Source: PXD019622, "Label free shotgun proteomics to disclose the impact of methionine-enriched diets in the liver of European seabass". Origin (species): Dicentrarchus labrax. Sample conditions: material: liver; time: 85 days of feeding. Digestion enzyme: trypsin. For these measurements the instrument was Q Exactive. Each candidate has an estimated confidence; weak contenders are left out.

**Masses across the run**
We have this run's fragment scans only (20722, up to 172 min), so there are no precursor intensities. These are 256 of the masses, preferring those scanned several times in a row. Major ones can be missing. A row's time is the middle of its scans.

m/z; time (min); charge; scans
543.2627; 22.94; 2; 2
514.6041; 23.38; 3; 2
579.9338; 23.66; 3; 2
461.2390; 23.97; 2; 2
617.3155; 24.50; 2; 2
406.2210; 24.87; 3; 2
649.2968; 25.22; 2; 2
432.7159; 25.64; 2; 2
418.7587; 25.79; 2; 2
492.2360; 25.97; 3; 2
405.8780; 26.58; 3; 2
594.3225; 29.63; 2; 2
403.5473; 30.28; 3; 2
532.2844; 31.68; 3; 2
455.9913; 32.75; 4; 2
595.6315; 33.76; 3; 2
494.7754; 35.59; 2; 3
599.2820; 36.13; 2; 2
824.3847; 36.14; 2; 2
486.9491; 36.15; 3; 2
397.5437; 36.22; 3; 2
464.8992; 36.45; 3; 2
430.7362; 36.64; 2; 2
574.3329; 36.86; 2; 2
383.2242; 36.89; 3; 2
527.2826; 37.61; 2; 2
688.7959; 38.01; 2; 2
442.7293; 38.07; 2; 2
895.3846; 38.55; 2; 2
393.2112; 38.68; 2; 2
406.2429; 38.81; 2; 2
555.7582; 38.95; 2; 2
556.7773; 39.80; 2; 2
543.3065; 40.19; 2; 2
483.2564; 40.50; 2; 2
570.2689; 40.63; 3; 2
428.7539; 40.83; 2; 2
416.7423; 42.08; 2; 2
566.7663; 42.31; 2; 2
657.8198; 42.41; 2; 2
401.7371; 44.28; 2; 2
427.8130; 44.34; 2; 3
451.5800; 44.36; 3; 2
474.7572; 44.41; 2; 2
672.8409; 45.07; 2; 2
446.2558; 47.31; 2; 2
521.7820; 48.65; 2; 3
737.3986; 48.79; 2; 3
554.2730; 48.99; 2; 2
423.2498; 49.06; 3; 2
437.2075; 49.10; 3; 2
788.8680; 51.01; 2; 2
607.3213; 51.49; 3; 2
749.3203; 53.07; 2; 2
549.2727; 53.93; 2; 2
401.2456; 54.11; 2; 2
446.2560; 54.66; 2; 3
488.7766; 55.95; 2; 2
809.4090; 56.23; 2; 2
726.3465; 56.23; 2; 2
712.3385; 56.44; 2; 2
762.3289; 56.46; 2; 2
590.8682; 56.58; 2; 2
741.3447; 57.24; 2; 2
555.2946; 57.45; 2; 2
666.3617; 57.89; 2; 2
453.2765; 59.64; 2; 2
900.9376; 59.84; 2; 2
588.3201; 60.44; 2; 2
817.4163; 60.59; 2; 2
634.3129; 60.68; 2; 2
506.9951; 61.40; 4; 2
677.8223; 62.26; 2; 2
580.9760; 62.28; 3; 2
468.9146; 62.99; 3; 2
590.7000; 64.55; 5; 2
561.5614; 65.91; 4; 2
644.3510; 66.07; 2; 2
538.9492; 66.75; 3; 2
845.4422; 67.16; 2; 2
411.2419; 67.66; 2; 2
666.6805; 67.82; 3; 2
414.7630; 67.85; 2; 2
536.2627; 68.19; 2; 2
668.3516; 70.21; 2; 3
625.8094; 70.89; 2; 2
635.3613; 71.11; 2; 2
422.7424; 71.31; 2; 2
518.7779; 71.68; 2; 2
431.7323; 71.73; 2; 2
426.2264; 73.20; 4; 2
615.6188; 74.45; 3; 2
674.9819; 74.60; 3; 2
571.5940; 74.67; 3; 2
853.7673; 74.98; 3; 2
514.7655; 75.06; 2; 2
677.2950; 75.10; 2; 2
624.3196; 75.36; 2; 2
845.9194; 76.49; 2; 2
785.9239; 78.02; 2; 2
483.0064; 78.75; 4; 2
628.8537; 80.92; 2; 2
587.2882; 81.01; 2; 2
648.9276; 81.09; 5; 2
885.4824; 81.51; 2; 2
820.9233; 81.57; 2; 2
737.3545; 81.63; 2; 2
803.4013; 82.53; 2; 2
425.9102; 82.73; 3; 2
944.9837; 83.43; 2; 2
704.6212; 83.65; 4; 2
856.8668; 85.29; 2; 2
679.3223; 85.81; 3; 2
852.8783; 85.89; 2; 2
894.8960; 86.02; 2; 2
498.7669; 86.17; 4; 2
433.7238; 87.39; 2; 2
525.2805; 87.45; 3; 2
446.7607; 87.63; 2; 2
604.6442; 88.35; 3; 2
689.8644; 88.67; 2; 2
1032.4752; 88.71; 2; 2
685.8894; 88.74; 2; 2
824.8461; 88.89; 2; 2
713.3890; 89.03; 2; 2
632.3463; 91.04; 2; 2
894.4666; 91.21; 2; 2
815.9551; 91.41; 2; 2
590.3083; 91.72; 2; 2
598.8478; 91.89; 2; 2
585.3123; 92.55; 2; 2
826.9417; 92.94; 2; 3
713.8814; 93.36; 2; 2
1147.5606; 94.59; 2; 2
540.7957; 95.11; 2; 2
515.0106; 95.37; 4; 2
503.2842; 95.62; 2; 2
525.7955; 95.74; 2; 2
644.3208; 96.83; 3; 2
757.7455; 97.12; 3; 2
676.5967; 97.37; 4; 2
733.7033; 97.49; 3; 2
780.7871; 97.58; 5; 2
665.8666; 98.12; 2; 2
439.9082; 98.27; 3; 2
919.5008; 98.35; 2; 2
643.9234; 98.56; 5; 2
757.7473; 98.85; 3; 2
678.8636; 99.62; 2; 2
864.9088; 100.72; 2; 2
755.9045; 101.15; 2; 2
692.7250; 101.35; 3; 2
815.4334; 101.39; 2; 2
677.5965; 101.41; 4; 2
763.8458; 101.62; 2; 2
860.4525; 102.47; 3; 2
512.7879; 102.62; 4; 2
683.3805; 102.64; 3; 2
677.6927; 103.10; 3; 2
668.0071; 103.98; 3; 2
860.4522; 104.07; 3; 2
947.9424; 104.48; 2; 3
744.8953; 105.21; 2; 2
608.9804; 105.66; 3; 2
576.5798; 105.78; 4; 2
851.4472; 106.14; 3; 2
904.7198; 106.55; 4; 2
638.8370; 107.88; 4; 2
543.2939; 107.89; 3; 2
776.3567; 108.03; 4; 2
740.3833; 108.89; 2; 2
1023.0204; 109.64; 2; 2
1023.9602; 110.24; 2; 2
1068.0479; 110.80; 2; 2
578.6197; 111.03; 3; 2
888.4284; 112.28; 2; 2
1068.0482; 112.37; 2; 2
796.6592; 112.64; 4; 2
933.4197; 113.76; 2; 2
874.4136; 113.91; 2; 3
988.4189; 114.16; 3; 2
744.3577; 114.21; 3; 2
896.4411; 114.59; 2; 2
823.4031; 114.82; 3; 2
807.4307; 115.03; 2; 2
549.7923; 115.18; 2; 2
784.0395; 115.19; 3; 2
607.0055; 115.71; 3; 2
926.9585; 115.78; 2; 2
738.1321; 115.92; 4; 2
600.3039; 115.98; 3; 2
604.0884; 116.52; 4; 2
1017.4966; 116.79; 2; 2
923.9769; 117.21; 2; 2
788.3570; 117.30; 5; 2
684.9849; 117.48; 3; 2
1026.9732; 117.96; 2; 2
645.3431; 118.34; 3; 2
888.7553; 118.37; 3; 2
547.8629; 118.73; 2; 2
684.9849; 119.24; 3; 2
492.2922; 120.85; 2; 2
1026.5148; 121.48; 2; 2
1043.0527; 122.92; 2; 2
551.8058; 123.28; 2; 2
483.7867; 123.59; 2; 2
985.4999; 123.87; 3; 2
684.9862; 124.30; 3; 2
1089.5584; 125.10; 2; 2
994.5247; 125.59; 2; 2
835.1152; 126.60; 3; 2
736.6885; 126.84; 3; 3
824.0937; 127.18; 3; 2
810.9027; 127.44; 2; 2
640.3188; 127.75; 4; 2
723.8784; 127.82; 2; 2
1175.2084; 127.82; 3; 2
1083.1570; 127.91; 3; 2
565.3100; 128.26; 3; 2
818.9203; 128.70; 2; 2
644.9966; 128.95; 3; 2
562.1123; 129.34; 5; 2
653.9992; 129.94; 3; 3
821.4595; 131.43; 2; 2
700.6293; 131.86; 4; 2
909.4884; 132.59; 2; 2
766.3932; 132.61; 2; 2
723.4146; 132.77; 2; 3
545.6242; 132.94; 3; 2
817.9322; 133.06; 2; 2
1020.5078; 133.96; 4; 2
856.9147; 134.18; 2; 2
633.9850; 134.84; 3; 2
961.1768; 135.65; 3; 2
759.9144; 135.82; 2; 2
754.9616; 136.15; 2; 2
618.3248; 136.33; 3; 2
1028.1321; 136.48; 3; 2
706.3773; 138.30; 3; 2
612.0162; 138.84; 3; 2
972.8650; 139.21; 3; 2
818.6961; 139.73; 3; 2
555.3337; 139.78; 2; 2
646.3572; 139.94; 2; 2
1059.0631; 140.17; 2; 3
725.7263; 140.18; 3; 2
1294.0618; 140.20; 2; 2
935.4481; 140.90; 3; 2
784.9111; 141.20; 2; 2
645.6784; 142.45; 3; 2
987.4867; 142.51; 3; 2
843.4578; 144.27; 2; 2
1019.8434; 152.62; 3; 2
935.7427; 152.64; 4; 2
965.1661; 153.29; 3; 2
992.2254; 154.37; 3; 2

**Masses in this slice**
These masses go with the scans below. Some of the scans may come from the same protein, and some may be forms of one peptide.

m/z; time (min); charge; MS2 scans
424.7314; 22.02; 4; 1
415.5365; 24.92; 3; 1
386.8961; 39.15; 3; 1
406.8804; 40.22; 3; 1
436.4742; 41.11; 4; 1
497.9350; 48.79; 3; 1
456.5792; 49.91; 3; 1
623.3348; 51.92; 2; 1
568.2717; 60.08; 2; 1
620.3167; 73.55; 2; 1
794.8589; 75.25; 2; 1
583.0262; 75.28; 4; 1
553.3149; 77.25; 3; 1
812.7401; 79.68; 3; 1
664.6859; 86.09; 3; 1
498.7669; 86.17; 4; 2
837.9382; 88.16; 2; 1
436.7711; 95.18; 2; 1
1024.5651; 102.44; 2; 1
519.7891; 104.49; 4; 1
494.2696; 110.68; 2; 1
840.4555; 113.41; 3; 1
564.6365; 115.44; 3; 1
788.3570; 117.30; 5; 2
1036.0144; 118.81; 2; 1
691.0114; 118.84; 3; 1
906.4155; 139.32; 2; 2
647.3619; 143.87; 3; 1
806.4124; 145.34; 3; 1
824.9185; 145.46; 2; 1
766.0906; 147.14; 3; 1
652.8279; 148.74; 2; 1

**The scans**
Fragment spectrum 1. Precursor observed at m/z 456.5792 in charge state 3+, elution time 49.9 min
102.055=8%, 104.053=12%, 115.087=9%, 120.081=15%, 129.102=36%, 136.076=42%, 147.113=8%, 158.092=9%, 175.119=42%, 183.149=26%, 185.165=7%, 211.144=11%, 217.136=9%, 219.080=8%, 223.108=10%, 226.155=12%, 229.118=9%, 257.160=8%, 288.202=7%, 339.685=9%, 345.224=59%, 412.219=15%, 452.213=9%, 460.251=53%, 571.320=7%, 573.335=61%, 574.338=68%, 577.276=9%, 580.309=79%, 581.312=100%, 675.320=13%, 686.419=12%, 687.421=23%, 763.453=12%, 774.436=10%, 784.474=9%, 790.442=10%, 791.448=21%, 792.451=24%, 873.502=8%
Peak assignments:
mz,ion
147.11,y1 +K
774.44,y7
873.50,y8 +V
129.10,y1-H2O
223.11,a2
102.06,Imm-E
104.05,Imm-M
136.08,Imm-Y
Leading candidate: YSMLVEDGVVKK, probability 0.90

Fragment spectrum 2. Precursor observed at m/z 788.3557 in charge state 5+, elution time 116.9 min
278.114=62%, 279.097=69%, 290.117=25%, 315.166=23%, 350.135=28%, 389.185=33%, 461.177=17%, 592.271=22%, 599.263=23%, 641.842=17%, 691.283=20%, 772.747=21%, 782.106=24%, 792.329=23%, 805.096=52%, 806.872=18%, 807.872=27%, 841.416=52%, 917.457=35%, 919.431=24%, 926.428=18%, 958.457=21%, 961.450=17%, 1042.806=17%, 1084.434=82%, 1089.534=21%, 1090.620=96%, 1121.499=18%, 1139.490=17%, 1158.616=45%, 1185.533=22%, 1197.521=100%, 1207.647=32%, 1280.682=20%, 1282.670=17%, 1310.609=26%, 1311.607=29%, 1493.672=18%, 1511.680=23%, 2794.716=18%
Peak assignments: -
Leading candidate: unassigned

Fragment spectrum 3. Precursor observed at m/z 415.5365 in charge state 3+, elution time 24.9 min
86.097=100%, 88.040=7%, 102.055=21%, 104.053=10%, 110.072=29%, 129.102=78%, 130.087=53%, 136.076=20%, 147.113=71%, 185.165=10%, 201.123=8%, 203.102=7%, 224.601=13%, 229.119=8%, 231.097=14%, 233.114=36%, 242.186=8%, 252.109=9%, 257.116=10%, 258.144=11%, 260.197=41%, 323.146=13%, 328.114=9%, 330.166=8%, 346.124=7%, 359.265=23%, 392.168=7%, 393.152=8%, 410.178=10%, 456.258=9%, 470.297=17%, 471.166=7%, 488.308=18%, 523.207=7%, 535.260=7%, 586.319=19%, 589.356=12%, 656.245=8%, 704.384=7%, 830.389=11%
Peak assignments:
mz,ion
147.11,y1 +K
260.20,y2 +L
359.27,y3 +V
488.31,y4 +E
589.36,y5 +T
704.38,y6 +D
323.15,b3 +ANH
410.18,b4 +S
656.25,b6 +MD
129.10,y1-H2O
130.09,y1-NH3
242.19,y2-H2O
470.30,y4-H2O
392.17,b4-H2O
393.15,b4-NH3
523.21,b5-H2O
201.12,internal EV-CO
203.10,internal TE-CO
229.12,internal EV
231.10,internal TE
252.11,internal NH
328.11,internal DTE-H2O
330.17,internal TEV
346.12,internal DTE
471.17,internal HSMD
86.10,Imm-L/I
88.04,Imm-D
102.06,Imm-E
104.05,Imm-M
110.07,Imm-H
Leading candidate: ANHSMDTEVLK, probability 0.99

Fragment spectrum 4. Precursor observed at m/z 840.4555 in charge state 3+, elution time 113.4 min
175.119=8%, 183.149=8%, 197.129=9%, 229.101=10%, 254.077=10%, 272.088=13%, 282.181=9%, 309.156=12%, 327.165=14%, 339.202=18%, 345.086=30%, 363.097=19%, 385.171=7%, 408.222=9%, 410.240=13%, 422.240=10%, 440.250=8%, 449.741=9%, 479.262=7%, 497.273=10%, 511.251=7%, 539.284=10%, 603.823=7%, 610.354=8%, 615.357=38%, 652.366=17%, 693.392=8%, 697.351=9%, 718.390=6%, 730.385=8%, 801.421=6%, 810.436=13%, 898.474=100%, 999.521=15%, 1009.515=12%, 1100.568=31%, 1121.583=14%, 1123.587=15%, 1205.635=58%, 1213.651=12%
Peak assignments:
mz,ion
175.12,y1 +R
615.36,y6
730.39,y7 +D
801.42,y8 +A
898.47,y9 +P
449.74,y9^2
999.52,y10 +T
1100.57,y11 +T
1213.65,y12 +I
327.17,b4
440.25,b5 +I
697.35,b7 +QE
810.44,b8 +L
309.16,b4-H2O
422.24,b5-H2O
282.18,internal PAI
339.20,internal PIQ
385.17,internal TPAD
410.24,internal PAIQ
497.27,internal PIQSA
511.25,internal PADGAV
539.28,internal PAIQE
610.35,internal PIQSAI
652.37,internal PAIQEL
Leading candidate: SAPAIQELPIQSAITTPADGAVVNR, probability 0.99

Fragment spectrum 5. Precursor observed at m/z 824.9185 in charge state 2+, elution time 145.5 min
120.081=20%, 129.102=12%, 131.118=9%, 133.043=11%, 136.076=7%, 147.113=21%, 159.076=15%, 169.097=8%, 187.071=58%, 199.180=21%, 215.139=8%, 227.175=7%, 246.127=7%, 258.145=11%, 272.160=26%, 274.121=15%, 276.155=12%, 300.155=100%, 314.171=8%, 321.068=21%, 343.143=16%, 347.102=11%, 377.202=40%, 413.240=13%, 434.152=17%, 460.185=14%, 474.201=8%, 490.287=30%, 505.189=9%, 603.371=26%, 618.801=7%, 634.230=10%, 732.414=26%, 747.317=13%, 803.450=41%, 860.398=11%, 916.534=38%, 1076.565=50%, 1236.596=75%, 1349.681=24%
Peak assignments:
mz,ion
147.11,y1 +K
276.16,y2 +E
377.20,y3 +T
490.29,y4 +L
603.37,y5 +L
732.41,y6 +E
803.45,y7 +A
916.53,y8 +L
1076.57,y9 +C(+57.02)
1236.60,y10 +C(+57.02)
618.80,y10^2
1349.68,y11 +I
187.07,b2 +GE
300.16,b3 +I
413.24,b4 +I
129.10,y1-H2O
258.15,y2-H2O
159.08,a2
272.16,a3
199.18,internal II-CO
215.14,internal LT
227.18,internal II
246.13,internal IC(+57.02)-CO
274.12,internal IC(+57.02)
314.17,internal LAE
321.07,internal C(+57.02)C(+57.02)
434.15,internal IC(+57.02)C(+57.02)
474.20,internal C(+57.02)LAE
505.19,internal C(+57.02)C(+57.02)LA
133.04,Imm-C(cam)
Leading candidate: GEIIC(+57.02)C(+57.02)LAELLTEK, probability 0.99

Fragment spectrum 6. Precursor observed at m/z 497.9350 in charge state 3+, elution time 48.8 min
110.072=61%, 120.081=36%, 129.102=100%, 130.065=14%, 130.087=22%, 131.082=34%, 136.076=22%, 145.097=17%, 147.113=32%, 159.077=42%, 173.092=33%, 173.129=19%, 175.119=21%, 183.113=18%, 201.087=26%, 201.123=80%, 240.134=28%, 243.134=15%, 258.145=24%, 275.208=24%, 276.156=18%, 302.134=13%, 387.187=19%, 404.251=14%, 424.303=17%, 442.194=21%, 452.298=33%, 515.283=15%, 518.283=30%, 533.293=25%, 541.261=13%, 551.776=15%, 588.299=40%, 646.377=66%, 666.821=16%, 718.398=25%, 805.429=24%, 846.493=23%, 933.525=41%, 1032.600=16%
Peak assignments: -
Leading candidate: none found

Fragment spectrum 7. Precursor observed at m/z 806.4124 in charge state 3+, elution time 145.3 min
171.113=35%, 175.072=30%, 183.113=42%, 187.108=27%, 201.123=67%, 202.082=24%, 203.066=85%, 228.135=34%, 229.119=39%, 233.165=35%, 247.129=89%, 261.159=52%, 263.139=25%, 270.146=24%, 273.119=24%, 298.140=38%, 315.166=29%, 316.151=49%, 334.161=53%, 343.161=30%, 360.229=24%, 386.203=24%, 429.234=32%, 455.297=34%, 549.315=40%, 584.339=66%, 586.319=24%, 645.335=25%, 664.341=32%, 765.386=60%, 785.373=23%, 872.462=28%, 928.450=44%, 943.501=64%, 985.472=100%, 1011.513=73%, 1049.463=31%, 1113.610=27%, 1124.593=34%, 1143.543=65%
Peak assignments:
mz,ion
247.13,y2 +DL
334.16,y3 +S
455.30,b4
584.34,b5 +E
1011.51,b10
1124.59,b11 +L
229.12,y2-H2O
316.15,y3-H2O
429.23,y4-H2O
273.12,internal ASN
315.17,internal SNI
343.16,internal NVE
386.20,internal LASN
Leading candidate: KINVEPDGTGLTC(+57.02)SLASNILSDL, probability 0.90

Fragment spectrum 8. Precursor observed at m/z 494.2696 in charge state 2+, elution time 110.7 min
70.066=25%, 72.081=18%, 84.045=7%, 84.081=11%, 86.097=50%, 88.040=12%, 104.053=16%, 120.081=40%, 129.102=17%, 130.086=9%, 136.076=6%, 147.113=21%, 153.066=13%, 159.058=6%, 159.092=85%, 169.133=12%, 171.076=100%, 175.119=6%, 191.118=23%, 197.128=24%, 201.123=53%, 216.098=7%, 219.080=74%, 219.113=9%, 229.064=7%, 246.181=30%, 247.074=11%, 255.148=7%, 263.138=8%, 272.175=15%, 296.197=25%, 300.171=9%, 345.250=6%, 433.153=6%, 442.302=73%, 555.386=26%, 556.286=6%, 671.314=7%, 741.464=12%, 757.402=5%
Peak assignments:
mz,ion
147.11,y1 +K
246.18,y2 +V
345.25,y3 +V
442.30,y4 +P
555.39,y5 +L
741.46,y6 +W
247.07,b2 +DM
433.15,b3 +W
129.10,y1-H2O
130.09,y1-NH3
229.06,b2-H2O
88.04,a1
219.08,a2
169.13,internal PV-CO
197.13,internal PV
272.18,internal WL-CO
296.20,internal PVV
300.17,internal WL
70.07,Imm-P
72.08,Imm-V
84.08,Imm-K-NH3
86.10,Imm-L/I
104.05,Imm-M
159.09,Imm-W
Leading candidate: DMWLPVVK, probability 0.99

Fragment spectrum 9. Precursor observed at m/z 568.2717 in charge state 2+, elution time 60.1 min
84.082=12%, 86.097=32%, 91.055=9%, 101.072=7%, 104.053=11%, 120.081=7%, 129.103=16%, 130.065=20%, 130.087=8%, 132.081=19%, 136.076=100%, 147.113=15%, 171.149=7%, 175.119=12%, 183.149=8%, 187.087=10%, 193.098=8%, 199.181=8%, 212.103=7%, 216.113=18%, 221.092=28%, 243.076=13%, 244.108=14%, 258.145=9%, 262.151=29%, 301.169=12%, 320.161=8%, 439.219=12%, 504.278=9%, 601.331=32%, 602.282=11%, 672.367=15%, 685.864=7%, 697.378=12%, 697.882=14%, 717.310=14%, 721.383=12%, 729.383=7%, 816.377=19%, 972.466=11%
Peak assignments:
mz,ion
147.11,y1 +K
439.22,y3 +YE
602.28,y4 +Y
717.31,y5 +D
816.38,y6 +V
972.47,y8 +GV
221.09,b2 +YG
320.16,b3 +V
129.10,y1-H2O
130.09,y1-NH3
258.15,y2-H2O
193.10,a2
84.08,Imm-K-NH3
136.08,Imm-Y
Leading candidate: YGVVDYYEK, probability 0.99

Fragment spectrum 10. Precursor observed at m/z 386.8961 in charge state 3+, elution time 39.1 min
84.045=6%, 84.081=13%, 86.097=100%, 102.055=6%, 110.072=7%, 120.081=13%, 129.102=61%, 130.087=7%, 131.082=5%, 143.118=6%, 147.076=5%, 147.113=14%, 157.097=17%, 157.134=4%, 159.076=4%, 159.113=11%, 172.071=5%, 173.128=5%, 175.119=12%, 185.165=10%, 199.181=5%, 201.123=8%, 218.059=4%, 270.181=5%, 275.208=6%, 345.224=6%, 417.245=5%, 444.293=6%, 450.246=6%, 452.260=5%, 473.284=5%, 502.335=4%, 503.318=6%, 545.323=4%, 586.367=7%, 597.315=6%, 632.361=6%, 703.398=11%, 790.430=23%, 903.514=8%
Peak assignments:
mz,ion
147.11,y1 +K
275.21,y2 +K
503.32,y4 +DL
632.36,y5 +E
703.40,y6 +A
790.43,y7 +S
903.51,y8 +L
452.26,y8^2
157.10,b2 +VG
130.09,y1-NH3
129.10,a2
131.08,internal SA-CO
159.08,internal SA
173.13,internal LS-CO
201.12,internal LS
270.18,internal GVL
84.05,Imm-E-H2O
84.08,Imm-K-NH3
86.10,Imm-L/I
102.06,Imm-E
Leading candidate: VGVLSAEDLKK, probability 0.99

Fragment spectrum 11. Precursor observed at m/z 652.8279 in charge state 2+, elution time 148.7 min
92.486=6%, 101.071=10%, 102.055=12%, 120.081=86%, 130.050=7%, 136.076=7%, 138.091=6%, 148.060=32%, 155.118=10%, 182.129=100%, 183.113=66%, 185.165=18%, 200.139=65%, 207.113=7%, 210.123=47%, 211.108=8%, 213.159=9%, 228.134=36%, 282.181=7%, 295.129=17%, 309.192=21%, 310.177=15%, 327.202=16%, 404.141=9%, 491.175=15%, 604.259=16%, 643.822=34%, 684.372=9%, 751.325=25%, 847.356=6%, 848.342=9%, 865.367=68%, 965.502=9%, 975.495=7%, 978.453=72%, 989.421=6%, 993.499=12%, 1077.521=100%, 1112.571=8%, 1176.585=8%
Peak assignments: -
Leading candidate: unknown

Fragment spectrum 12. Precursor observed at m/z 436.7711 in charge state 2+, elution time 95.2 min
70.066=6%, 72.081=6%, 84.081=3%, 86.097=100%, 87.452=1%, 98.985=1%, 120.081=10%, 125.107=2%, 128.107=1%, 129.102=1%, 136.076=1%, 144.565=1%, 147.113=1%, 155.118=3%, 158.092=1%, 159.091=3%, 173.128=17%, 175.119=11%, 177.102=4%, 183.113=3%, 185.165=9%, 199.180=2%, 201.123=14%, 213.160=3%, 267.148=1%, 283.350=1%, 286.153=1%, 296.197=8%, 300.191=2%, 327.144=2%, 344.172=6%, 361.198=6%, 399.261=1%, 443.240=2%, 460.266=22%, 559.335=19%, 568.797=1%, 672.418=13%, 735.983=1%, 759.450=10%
Peak assignments:
mz,ion
175.12,y1 +R
361.20,y2 +W
460.27,y3 +V
559.34,y4 +V
672.42,y5 +L
759.45,y6 +S
201.12,b2 +LS
158.09,y1-NH3
344.17,y2-NH3
443.24,y3-NH3
183.11,b2-H2O
296.20,b3-H2O
173.13,a2
185.17,internal LV-CO
213.16,internal LV
286.15,internal VW
300.19,internal SLV
399.26,internal SLVV
72.08,Imm-V
86.10,Imm-L/I
159.09,Imm-W
Leading candidate: LSLVVWR, probability 0.99

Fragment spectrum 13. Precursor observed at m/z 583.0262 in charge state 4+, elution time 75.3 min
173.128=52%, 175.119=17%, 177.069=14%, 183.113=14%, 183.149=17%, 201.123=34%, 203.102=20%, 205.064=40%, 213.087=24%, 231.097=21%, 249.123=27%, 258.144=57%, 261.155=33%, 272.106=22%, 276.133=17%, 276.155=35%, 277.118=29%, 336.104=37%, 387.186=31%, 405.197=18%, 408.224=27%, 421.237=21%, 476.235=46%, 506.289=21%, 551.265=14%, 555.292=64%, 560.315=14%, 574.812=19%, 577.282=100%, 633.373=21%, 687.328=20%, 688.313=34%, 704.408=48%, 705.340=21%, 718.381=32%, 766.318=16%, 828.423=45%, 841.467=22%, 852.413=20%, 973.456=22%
Peak assignments:
mz,ion
276.16,y2 +EK
405.20,y3 +E
203.10,y3^2
476.24,y4 +A
577.28,y5 +T
705.34,y6 +Q
852.41,y7 +F
201.12,b2 +VT
973.46,b8
258.14,y2-H2O
387.19,y3-H2O
687.33,y6-H2O
688.31,y6-NH3
183.11,b2-H2O
173.13,a2
213.09,internal TE-H2O
231.10,internal TE
249.12,internal FE-CO
276.13,internal FQ
277.12,internal FE
Leading candidate: VTEDERDKVFEEFQTAEEK, probability 0.90
Further peaks fit a co-eluting peptide: M(+15.99)GMSSVFFNK, 2+, precursor 582.27. Ions: b2 205.06, y2 261.16, b3 336.10, y3 408.22, y4 555.29, y7 828.42

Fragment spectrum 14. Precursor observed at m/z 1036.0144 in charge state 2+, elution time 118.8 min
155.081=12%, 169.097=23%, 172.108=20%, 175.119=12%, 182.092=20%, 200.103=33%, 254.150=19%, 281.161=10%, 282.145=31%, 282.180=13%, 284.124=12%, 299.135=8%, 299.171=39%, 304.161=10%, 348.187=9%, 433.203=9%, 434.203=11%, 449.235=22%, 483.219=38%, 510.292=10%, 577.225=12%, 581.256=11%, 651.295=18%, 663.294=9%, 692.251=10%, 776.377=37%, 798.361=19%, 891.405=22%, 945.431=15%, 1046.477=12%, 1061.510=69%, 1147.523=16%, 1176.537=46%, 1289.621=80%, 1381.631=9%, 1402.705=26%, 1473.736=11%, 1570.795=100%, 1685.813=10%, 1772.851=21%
Peak assignments:
mz,ion
175.12,y1 +R
304.16,y2 +E
433.20,y3 +E
663.29,y5 +TE
776.38,y6 +L
891.41,y7 +D
1061.51,y9 +GL
1176.54,y10 +D
1289.62,y11 +L
1402.71,y12 +I
1473.74,y13 +A
1570.80,y14 +P
1685.81,y15 +D
1772.85,y16 +S
200.10,b2 +QA
299.17,b3 +V
182.09,b2-H2O
281.16,b3-H2O
282.15,b3-NH3
483.22,b5-H2O
581.26,b6-NH3
172.11,a2
169.10,internal PA
282.18,internal PAI
284.12,internal DPA
510.29,internal PAILD
Leading candidate: QAVSDPAILDGLDLTEEER, probability 0.99

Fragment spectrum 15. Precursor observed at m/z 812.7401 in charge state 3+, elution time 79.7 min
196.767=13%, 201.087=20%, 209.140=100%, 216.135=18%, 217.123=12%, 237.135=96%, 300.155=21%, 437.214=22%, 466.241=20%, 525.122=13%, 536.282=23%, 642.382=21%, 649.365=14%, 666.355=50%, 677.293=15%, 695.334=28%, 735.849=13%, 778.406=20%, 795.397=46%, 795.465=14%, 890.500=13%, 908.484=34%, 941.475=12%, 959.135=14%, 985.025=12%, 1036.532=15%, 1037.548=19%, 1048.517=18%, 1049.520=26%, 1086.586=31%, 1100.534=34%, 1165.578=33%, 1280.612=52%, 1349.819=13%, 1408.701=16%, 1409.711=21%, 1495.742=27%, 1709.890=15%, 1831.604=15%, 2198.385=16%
Peak assignments:
mz,ion
466.24,y3 +YQR
666.36,y5 +SL
795.40,y6 +E
908.48,y7 +L
1036.53,y8 +Q
1165.58,y9 +E
1280.61,y10 +D
1408.70,y11 +K
1495.74,y12 +S
1100.53,y18^2
237.14,b2 +HV
437.21,b4 +AE
536.28,b5 +V
649.37,b6 +L
778.41,b7 +E
941.48,b8 +Y
209.14,a2
201.09,internal AE
216.14,internal SK
300.16,internal VAE
1409.71,y11 M+1
Leading candidate: HVAEVLEYSKDEQLESLYQR, probability 0.99

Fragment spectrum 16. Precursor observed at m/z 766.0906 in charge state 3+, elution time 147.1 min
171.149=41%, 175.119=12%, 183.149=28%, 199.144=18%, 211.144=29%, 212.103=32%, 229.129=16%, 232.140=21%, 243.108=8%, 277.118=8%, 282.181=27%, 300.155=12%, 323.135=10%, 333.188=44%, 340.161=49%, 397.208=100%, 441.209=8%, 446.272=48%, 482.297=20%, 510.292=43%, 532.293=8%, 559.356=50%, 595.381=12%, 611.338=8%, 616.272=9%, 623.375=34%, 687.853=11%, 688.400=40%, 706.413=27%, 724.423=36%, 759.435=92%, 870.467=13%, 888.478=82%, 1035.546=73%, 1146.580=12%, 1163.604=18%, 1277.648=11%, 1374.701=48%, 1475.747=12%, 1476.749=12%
Peak assignments:
mz,ion
175.12,y1 +R
232.14,y2 +G
333.19,y3 +T
446.27,y4 +L
559.36,y5 +L
688.40,y6 +E
759.44,y7 +A
888.48,y8 +E
1035.55,y9 +F
1163.60,y10 +Q
1277.65,y11 +N
1374.70,y12 +P
687.85,y12^2
1475.75,y13 +T
199.14,b2 +VV
870.47,y8-H2O
1146.58,y10-NH3
171.15,a2
183.15,internal PL-CO
211.14,internal PL
212.10,internal PN
243.11,internal NQ
277.12,internal FE
282.18,internal PLA
300.16,internal LAD
340.16,internal PNQ
397.21,internal PLAD
441.21,internal TPNQ
510.29,internal PLADI
616.27,internal PNQFE
623.38,internal PLADIL
1476.75,y13 M+1
Leading candidate: VVPLADILTPNQFEAELLTGR, probability 0.99

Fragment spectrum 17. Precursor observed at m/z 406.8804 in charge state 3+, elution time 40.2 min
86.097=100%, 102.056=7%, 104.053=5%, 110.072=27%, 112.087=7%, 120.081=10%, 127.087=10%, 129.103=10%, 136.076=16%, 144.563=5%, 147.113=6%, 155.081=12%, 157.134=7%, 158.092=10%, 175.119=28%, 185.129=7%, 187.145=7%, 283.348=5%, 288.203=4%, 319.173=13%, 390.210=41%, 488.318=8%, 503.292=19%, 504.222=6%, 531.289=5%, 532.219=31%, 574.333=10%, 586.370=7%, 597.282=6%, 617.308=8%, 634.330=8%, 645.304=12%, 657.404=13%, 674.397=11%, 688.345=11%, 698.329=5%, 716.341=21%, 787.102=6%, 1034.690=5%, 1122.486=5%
Peak assignments:
mz,ion
175.12,y1 +R
319.17,y3 +SG
390.21,y4 +A
503.29,y5 +I
574.33,y6 +A
532.22,b4
645.30,b5 +L
716.34,b6 +A
158.09,y1-NH3
698.33,b6-H2O
504.22,a4
617.31,a5
688.35,a6
157.13,internal LA-CO
185.13,internal LA
86.10,Imm-L/I
102.06,Imm-E
104.05,Imm-M
112.09,Imm-R-NH3
Leading candidate: RDMELAIASGR, probability 0.99

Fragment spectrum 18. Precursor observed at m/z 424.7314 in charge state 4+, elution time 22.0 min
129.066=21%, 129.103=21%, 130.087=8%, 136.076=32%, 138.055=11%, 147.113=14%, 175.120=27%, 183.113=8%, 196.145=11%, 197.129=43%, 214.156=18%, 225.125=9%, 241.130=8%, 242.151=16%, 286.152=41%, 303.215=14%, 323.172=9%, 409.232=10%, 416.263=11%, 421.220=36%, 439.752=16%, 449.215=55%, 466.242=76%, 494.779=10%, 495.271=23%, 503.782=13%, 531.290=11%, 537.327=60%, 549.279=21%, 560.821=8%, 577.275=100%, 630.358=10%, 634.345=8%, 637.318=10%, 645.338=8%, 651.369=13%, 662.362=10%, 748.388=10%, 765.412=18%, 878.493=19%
Peak assignments:
mz,ion
147.11,y1 +K
303.22,y2 +R
537.33,y4 +PH
651.37,y5 +N
765.41,y6 +N
878.49,y7 +L
439.75,y7^2
503.78,y8^2 +Q
286.15,b2 +RE
449.22,b3 +Y
577.28,b4 +Q
129.10,y1-H2O
130.09,y1-NH3
634.35,y5-NH3
748.39,y6-NH3
495.27,y8-NH3^2
421.22,a3
549.28,a4
214.16,internal QI-CO
242.15,internal QI
136.08,Imm-Y
Leading candidate: REYQIQLNNPHRK, probability 0.99

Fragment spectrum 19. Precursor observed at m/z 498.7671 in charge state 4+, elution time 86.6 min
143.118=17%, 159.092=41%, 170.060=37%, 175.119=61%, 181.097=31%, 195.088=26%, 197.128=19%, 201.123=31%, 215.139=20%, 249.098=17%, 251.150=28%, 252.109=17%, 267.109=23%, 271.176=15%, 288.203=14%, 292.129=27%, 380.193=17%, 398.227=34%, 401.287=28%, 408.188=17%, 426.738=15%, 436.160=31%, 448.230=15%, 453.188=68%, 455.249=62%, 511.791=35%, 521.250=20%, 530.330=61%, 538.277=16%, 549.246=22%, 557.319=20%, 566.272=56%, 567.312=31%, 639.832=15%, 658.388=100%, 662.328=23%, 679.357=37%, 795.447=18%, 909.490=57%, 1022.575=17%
Peak assignments:
mz,ion
175.12,y1 +R
288.20,y2 +I
401.29,y3 +L
530.33,y4 +E
658.39,y5 +Q
795.45,y6 +H
398.23,y6^2
426.74,y7^2 +G
909.49,y8 +G
455.25,y8^2
1022.58,y9 +L
511.79,y9^2
453.19,b3 +WEH
566.27,b4 +L
679.36,b5 +I
271.18,y2-NH3
567.31,y10-NH3^2
538.28,a4
195.09,internal GH
249.10,internal EH-H2O
251.15,internal HL
252.11,internal GGH
267.11,internal EH
292.13,internal YQ
380.19,internal EHL
159.09,Imm-W
Leading candidate: WEHLIYQLGGHQELIR, probability 0.99

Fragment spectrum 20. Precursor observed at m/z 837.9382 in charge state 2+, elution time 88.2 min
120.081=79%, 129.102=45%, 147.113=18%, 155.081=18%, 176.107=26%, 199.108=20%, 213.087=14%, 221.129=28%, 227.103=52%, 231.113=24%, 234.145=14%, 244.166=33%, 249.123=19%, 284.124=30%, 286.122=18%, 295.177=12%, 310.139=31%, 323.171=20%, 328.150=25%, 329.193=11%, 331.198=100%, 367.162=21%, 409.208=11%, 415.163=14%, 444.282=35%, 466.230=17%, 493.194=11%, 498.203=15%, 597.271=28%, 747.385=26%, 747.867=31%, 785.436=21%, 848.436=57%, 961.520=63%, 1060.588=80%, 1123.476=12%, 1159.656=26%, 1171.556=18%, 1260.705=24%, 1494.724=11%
Peak assignments:
mz,ion
147.11,y1 +K
234.15,y2 +S
331.20,y3 +P
444.28,y4 +L
747.39,y7 +STD
848.44,y8 +T
961.52,y9 +L
1060.59,y10 +V
1159.66,y11 +V
1260.71,y12 +T
286.12,b3 +MGP
415.16,b4 +E
129.10,y1-H2O
498.20,b5-H2O
597.27,b6-H2O
155.08,internal GP
199.11,internal PE-CO
227.10,internal PE
284.12,internal GPE
310.14,internal PET-H2O
328.15,internal PET
Leading candidate: MGPETVVLTSTDLPSK, probability 0.99

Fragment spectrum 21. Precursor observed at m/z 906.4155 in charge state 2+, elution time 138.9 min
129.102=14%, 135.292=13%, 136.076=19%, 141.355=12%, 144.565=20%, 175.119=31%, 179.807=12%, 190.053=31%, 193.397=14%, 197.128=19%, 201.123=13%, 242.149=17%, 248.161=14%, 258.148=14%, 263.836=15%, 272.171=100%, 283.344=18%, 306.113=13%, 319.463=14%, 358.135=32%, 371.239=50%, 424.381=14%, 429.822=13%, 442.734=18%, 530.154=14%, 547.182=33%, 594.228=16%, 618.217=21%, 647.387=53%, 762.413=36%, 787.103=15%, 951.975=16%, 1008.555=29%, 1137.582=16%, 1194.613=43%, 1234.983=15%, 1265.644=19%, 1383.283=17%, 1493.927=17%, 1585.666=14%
Peak assignments: -
Leading candidate: unassigned

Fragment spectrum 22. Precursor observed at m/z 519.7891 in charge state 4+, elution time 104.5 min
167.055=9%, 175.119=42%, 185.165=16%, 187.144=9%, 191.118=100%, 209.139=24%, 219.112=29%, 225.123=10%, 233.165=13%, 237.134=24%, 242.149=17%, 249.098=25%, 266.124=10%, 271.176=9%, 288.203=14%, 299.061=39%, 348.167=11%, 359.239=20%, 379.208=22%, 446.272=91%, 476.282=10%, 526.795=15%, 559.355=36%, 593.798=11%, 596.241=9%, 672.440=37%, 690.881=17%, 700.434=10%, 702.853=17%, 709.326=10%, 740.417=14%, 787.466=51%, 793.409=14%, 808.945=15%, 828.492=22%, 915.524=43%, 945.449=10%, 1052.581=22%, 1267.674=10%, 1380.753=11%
Peak assignments:
mz,ion
175.12,y1 +R
288.20,y2 +I
359.24,y3 +A
446.27,y4 +S
559.36,y5 +L
672.44,y6 +L
787.47,y7 +D
915.52,y8 +Q
1052.58,y9 +H
526.80,y9^2
1267.67,y11 +SQ
1380.75,y12 +L
690.88,y12^2
740.42,y13^2 +V
808.95,y14^2 +H
219.11,b2 +AF
702.85,b12^2
271.18,y2-NH3
191.12,a2
209.14,internal HV-CO
237.13,internal HV
242.15,internal LQ
266.12,internal QH
379.21,internal LQH
Leading candidate: AFLQHVLSQHQDLLSAIR, probability 0.99

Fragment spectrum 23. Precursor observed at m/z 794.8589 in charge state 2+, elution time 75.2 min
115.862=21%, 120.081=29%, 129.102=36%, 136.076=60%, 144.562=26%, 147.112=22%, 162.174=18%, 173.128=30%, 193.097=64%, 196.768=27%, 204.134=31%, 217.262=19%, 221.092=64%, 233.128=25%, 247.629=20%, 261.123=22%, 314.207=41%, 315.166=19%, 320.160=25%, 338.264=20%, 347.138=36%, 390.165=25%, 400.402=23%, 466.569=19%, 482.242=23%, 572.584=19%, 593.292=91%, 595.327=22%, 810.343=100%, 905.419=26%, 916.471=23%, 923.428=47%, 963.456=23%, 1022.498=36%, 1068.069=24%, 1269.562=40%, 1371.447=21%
Peak assignments:
mz,ion
147.11,y1 +K
204.13,y2 +G
593.29,y5 +PYE
810.34,y7 +GC(+57.02)
923.43,y8 +L
1022.50,y9 +V
1269.56,y11 +SC(+57.02)
221.09,b2 +GY
320.16,b3 +V
129.10,y1-H2O
315.17,y3-H2O
905.42,y8-H2O
193.10,a2
233.13,internal PY-CO
261.12,internal PY
347.14,internal VSC(+57.02)
390.17,internal PYE
136.08,Imm-Y
Leading candidate: GYVSC(+57.02)VLGC(+57.02)PYEGK, probability 0.99

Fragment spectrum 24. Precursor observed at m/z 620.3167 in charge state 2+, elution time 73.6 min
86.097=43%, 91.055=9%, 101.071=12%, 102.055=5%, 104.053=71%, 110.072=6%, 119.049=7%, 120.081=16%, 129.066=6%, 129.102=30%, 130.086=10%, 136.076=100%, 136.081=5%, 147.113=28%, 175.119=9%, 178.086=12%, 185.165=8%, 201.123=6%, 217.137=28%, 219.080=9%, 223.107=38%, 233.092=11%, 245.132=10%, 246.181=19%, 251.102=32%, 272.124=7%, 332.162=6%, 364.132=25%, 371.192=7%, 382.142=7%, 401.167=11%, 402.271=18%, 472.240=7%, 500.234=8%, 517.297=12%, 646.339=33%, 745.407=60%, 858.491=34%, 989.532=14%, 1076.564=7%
Against scan 1, the neutral mass is about 128.10 Da lighter. Shared peaks include that scan's y1. Shifted by that mass: that scan's y7 to 646.34 (y6 here), y8 to 745.41 (y7 here).
Peak assignments:
mz,ion
147.11,y1 +K
246.18,y2 +V
402.27,y4 +GV
517.30,y5 +D
646.34,y6 +E
745.41,y7 +V
858.49,y8 +L
989.53,y9 +M
1076.56,y10 +S
251.10,b2 +YS
382.14,b3 +M
129.10,y1-H2O
130.09,y1-NH3
233.09,b2-H2O
364.13,b3-H2O
223.11,a2
217.14,internal ML-CO
219.08,internal SM
245.13,internal ML
272.12,internal DGV
332.16,internal SML
371.19,internal DGVV
401.17,internal VEDG
86.10,Imm-L/I
102.06,Imm-E
104.05,Imm-M
136.08,Imm-Y
Leading candidate: YSMLVEDGVVK, probability 0.99

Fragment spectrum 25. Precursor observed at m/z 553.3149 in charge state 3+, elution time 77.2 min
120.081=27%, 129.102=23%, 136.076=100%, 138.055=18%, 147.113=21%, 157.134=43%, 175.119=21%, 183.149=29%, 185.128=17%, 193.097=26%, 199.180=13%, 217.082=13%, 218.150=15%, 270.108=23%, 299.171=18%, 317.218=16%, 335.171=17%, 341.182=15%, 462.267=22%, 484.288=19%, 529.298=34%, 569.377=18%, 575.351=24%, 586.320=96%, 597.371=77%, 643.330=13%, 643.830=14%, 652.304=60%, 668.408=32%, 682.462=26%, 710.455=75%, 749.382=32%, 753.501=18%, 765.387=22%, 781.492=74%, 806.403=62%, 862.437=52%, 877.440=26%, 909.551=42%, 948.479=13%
Peak assignments:
mz,ion
147.11,y1 +K
218.15,y2 +A
317.22,y3 +V
529.30,y5 +PD
586.32,y6 +G
749.38,y7 +Y
806.40,y8 +G
877.44,y9 +A
948.48,y10 +A
484.29,b4
597.37,b5 +L
710.46,b6 +L
781.49,b7 +A
909.55,b9 +AG
129.10,y1-H2O
569.38,a5
682.46,a6
753.50,a7
270.11,internal GPD
136.08,Imm-Y
Leading candidate: LRDVLLAAGYGPDVAK, probability 0.99
Further peaks fit a co-eluting peptide: ALNAPPGTAPISFNER, 3+, precursor 552.29. Ions: y1 175.12, b2 185.13, b3 299.17, y5 652.30, y6 765.39, y7 862.44

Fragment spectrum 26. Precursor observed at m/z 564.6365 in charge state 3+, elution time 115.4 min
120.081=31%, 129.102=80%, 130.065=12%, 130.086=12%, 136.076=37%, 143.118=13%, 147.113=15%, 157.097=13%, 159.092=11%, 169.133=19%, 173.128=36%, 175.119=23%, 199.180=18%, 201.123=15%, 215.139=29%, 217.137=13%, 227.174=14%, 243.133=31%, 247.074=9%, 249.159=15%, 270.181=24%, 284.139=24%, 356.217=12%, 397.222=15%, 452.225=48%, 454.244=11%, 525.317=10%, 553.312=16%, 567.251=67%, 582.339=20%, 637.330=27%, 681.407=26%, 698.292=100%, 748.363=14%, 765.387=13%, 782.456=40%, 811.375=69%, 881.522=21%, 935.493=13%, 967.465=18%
Peak assignments:
mz,ion
175.12,y1 +R
452.23,y3 +NY
567.25,y4 +D
698.29,y5 +M
811.38,y6 +L
967.47,y8 +GV
201.12,b2 +SI
782.46,b7
881.52,b8 +V
173.13,a2
129.10,internal GV-CO
157.10,internal GV
247.07,internal MD
270.18,internal LGV
284.14,internal PW
397.22,internal PWL
454.24,internal PWLG
525.32,internal IKPW
553.31,internal PWLGV
136.08,Imm-Y
159.09,Imm-W
Leading candidate: SIKPWLGVLMDNYR, probability 0.99

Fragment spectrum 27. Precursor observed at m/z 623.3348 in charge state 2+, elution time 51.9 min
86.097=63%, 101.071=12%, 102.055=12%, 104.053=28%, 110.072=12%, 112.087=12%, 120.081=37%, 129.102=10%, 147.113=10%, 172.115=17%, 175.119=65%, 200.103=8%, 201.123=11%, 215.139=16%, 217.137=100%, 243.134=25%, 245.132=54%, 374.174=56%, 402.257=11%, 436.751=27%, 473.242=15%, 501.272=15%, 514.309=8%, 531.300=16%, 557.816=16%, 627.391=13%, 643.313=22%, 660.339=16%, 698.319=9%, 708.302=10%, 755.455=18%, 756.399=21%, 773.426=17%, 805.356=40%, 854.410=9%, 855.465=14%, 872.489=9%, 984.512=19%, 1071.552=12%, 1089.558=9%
Peak assignments:
mz,ion
175.12,y1 +R
402.26,y3 +AR
531.30,y4 +E
660.34,y5 +E
773.43,y6 +I
872.49,y7 +V
436.75,y7^2
501.27,y8^2 +E
557.82,y9^2 +L
245.13,b2 +ML
374.17,b3 +E
473.24,b4 +V
1071.55,b9
643.31,y5-NH3
756.40,y6-NH3
855.47,y7-NH3
984.51,y8-NH3
217.14,a2
215.14,internal LE-CO
243.13,internal LE
86.10,Imm-L/I
102.06,Imm-E
104.05,Imm-M
112.09,Imm-R-NH3
Leading candidate: MLEVIEEARR, probability 0.99

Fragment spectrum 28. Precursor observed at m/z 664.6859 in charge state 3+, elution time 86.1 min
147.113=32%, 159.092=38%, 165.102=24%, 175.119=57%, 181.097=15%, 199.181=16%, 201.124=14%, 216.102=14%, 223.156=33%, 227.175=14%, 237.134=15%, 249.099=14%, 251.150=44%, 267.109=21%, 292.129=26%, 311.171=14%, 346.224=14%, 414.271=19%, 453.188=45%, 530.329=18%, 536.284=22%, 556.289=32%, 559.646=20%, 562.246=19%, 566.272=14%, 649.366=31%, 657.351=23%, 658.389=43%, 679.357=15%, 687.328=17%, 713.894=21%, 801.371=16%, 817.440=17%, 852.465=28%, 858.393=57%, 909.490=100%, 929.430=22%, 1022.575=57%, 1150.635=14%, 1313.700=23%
The same neutral mass as scan 19, at another charge and at about the same time. Shared peaks include scan 19's b3, b4, b5, y1, y4, y5, y8 and y9.
Peak assignments:
mz,ion
175.12,y1 +R
530.33,y4 +ELI
658.39,y5 +Q
852.47,y7 +GH
909.49,y8 +G
1022.58,y9 +L
1150.64,y10 +Q
1313.70,y11 +Y
657.35,y11^2
713.89,y12^2 +I
559.65,y14^3 +HL
453.19,b3 +WEH
566.27,b4 +L
679.36,b5 +I
199.18,internal LI-CO
223.16,internal HL-CO
227.18,internal LI
249.10,internal EH-H2O
251.15,internal HL
267.11,internal EH
292.13,internal YQ
159.09,Imm-W
Leading candidate: WEHLIYQLGGHQELIR, probability 0.99
Further peaks fit a co-eluting peptide: VHLDAITSDNAGNMYAFR, 3+, precursor 665.65. Ions: b2 237.13, b5 536.28, y4 556.29, b6 649.37, y5 687.33, y6 801.37, y7 858.39, y8 929.43

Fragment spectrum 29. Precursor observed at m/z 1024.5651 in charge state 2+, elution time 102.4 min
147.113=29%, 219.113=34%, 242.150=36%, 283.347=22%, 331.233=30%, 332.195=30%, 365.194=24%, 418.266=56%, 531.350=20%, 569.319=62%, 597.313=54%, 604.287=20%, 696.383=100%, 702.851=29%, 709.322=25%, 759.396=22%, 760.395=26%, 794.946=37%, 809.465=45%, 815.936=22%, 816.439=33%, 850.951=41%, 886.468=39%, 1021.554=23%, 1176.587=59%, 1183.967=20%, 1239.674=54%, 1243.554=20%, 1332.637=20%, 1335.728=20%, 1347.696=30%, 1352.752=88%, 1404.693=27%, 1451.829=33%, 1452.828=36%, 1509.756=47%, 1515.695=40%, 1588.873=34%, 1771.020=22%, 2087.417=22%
Peak assignments:
mz,ion
147.11,y1 +K
331.23,y3 +AI
418.27,y4 +S
531.35,y5 +L
1239.67,y11
1352.75,y12 +L
1451.83,y13 +V
1588.87,y14 +H
794.95,y14^2
219.11,b2 +AF
332.20,b3 +L
597.31,b5 +QH
696.38,b6 +V
809.47,b7 +L
1404.69,b12
702.85,b12^2
759.40,b13^2 +L
815.94,b14^2 +L
1335.73,y12-NH3
886.47,b16-NH3^2
569.32,a5
365.19,internal QHV
816.44,b14^2 M+1
1452.83,y13 M+1
Leading candidate: AFLQHVLSQHQDLLSAIK, probability 0.99
Further peaks fit a co-eluting peptide: AGIANLYGIAGSTNVTGDQVK, 2+, precursor 1025.03. Ions: b3 242.15, b8 760.40, y12 1176.59, y15 1509.76

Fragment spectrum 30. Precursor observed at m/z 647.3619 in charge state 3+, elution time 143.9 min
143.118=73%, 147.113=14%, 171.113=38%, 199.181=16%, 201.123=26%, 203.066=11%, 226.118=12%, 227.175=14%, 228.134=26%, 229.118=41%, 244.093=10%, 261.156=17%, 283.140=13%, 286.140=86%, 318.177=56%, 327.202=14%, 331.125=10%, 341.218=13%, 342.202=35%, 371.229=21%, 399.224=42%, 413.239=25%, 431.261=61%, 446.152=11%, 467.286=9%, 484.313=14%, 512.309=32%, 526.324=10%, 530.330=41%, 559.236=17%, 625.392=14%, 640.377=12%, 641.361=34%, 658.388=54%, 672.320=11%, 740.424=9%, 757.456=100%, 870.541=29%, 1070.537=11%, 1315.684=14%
Peak assignments:
mz,ion
147.11,y1 +K
261.16,y2 +N
318.18,y3 +G
431.26,y4 +L
530.33,y5 +V
658.39,y6 +Q
757.46,y7 +V
870.54,y8 +I
1315.68,y12
171.11,b2 +AV
286.14,b3 +D
399.22,b4 +L
512.31,b5 +L
625.39,b6 +L
740.42,b7 +D
1070.54,b10 +SDQ
143.12,a2
371.23,a4
484.31,a5
641.36,precursor-H2O^3
199.18,internal LL-CO
201.12,internal DL-CO
203.07,internal DS
227.18,internal LL
228.13,internal VQ
229.12,internal DL
244.09,internal DQ
327.20,internal VQV
331.13,internal SDQ
341.22,internal QIV
342.20,internal DLL
446.15,internal DSDQ
Leading candidate: AVDLLLDSDQIVQVLGNK, probability 0.99

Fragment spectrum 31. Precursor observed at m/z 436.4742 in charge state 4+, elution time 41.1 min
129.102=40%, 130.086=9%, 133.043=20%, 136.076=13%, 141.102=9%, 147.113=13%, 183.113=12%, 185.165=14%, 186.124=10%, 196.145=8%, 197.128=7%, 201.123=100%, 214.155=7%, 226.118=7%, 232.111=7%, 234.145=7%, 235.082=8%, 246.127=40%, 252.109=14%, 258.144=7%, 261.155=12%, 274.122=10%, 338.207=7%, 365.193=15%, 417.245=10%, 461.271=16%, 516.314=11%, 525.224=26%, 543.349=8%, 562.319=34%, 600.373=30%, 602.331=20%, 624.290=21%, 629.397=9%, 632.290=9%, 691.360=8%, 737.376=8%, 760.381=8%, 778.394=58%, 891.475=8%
Peak assignments:
mz,ion
147.11,y1 +K
461.27,y4 +GKE
562.32,y5 +T
691.36,y6 +E
778.39,y7 +S
891.48,y8 +I
129.10,y1-H2O
130.09,y1-NH3
258.14,y2-H2O
760.38,y7-H2O
201.12,a2
365.19,internal LNH
525.22,internal NHIC(+57.02)
133.04,Imm-C(cam)
Leading candidate: DLNHIC(+57.02)VISETGKEK, probability 0.90

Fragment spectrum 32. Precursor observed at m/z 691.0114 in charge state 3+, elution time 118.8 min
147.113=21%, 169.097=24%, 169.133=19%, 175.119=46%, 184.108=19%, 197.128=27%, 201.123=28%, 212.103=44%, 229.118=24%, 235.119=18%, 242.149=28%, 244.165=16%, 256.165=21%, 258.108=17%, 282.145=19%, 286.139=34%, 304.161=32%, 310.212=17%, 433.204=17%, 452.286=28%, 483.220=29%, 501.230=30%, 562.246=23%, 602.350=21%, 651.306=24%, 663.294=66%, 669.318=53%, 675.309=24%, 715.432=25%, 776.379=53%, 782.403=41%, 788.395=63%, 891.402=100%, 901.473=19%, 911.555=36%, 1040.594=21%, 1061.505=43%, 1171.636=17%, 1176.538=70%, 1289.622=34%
The same neutral mass as scan 14, at another charge and at about the same time. Recurring here: scan 14's y2, y3, y5, y6, y7, y9, y10 and y11.
Peak assignments:
mz,ion
175.12,y1 +R
304.16,y2 +E
433.20,y3 +E
562.25,y4 +E
663.29,y5 +T
776.38,y6 +L
891.40,y7 +D
1061.51,y9 +GL
1176.54,y10 +D
1289.62,y11 +L
501.23,b5
669.32,b7 +PA
782.40,b8 +I
282.15,b3-NH3
483.22,b5-H2O
651.31,b7-H2O
169.10,internal PA
201.12,internal LD-CO
229.12,internal LD
286.14,internal LDG
Leading candidate: QAVSDPAILDGLDLTEEER, probability 0.99
Further peaks fit a co-eluting peptide: HPDEPVLLQEPVIAALAEK, 3+, precursor 690.38. Ions: y1 147.11, b2 235.12, y6 602.35, b6 675.31, y7 715.43, b7 788.40, b8 901.47, y9 911.56, y10 1040.59

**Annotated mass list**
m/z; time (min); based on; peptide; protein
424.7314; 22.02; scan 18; REYQIQLNNPHRK; NADH dehydrogenase [ubiquinone] 1 beta subcomplex subunit 4 (A0A8P4GJ16)
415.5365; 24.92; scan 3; ANHSMDTEVLK; AP-2 complex subunit alpha (A0A8P4G571)
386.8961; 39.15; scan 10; VGVLSAEDLKK; suox
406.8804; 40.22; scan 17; RDMELAIASGR; Delta-1-pyrroline-5-carboxylate synthase (A0A8C4I922)
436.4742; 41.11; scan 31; DLNHIC(+57.02)VISETGKEK; hprt1
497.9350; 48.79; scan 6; no label; -
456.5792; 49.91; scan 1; YSMLVEDGVVKK; Peroxiredoxin-5 (A0A8K2A5E9)
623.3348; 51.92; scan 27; MLEVIEEARR; amdhd1
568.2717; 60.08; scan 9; YGVVDYYEK; RNA binding motif protein 4.3 (A0A8C4ITC2)
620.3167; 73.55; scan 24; YSMLVEDGVVK; Peroxiredoxin-5 (A0A8K2A5E9)
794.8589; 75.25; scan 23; GYVSC(+57.02)VLGC(+57.02)PYEGK; hmgcl
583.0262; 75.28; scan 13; VTEDERDKVFEEFQTAEEK; tpm1
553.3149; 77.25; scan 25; LRDVLLAAGYGPDVAK; suox
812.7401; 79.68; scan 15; HVAEVLEYSKDEQLESLYQR; eif2s1b
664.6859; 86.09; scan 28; WEHLIYQLGGHQELIR; amdhd1
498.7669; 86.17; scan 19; WEHLIYQLGGHQELIR; amdhd1
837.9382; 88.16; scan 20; MGPETVVLTSTDLPSK; Pyridoxal kinase (A0A8C4D901)
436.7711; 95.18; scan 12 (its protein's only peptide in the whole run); LSLVVWR; vmp1 (rests on one peptide)
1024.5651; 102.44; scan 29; AFLQHVLSQHQDLLSAIK; ATP synthase subunit alpha (A0A8C4HGE2)
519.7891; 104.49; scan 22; AFLQHVLSQHQDLLSAIR; a variant or close relative of ATP synthase subunit alpha (A0A8C4HGE2)
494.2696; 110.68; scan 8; DMWLPVVK; acylglycerol lipase (A0A8P4KHD5)
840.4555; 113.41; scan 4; SAPAIQELPIQSAITTPADGAVVNR; suox
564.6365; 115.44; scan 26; SIKPWLGVLMDNYR; cpvl
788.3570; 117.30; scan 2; no label; -
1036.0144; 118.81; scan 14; QAVSDPAILDGLDLTEEER; eif2s1b
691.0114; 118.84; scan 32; QAVSDPAILDGLDLTEEER; eif2s1b
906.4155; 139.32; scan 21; no label; -
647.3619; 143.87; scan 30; AVDLLLDSDQIVQVLGNK; Peroxiredoxin-5 (A0A8K2A5E9)
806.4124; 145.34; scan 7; KINVEPDGTGLTC(+57.02)SLASNILSDL; Peroxiredoxin-5 (A0A8K2A5E9)
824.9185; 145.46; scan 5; GEIIC(+57.02)C(+57.02)LAELLTEK; Delta-1-pyrroline-5-carboxylate synthase (A0A8C4I922)
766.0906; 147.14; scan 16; VVPLADILTPNQFEAELLTGR; Pyridoxal kinase (A0A8C4D901)
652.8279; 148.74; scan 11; no label; -

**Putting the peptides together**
- Scans 1, 7, 24 and 30: 4 peptides of Peroxiredoxin-5 (A0A8K2A5E9). These scans cover residues 135-152 and 157-190 of its 190 residues.
- Scans 4, 10 and 25: 3 peptides of Sulfite oxidase (suox, A0A8C4EDH6). These scans cover residues 166-176, 308-323 and 428-452 of its 572 residues.
- Scans 5 and 17: 2 peptides of Delta-1-pyrroline-5-carboxylate synthase (LOC127350395, A0A8C4I922). These scans cover residues 365-378 and 388-398 of its 776 residues.
- Scans 14, 15 and 32: 2 peptides of Eukaryotic translation initiation factor 2 subunit 1 (eif2s1b, A0A8C4IF41). These scans cover residues 114-133 and 155-173 of its 315 residues.
- Scans 16 and 20: 2 peptides of Pyridoxal kinase (A0A8C4D901). These scans cover residues 134-154 and 174-189 of its 312 residues.
- Scans 19, 27 and 28: 2 peptides of Probable imidazolonepropionase (amdhd1, A0A8P4KDE5). These scans cover residues 169-178 and 399-414 of its 432 residues.
- Scans 22 and 29: 2 peptides of ATP synthase subunit alpha (LOC127376068, A0A8C4HGE2) or of its close relatives.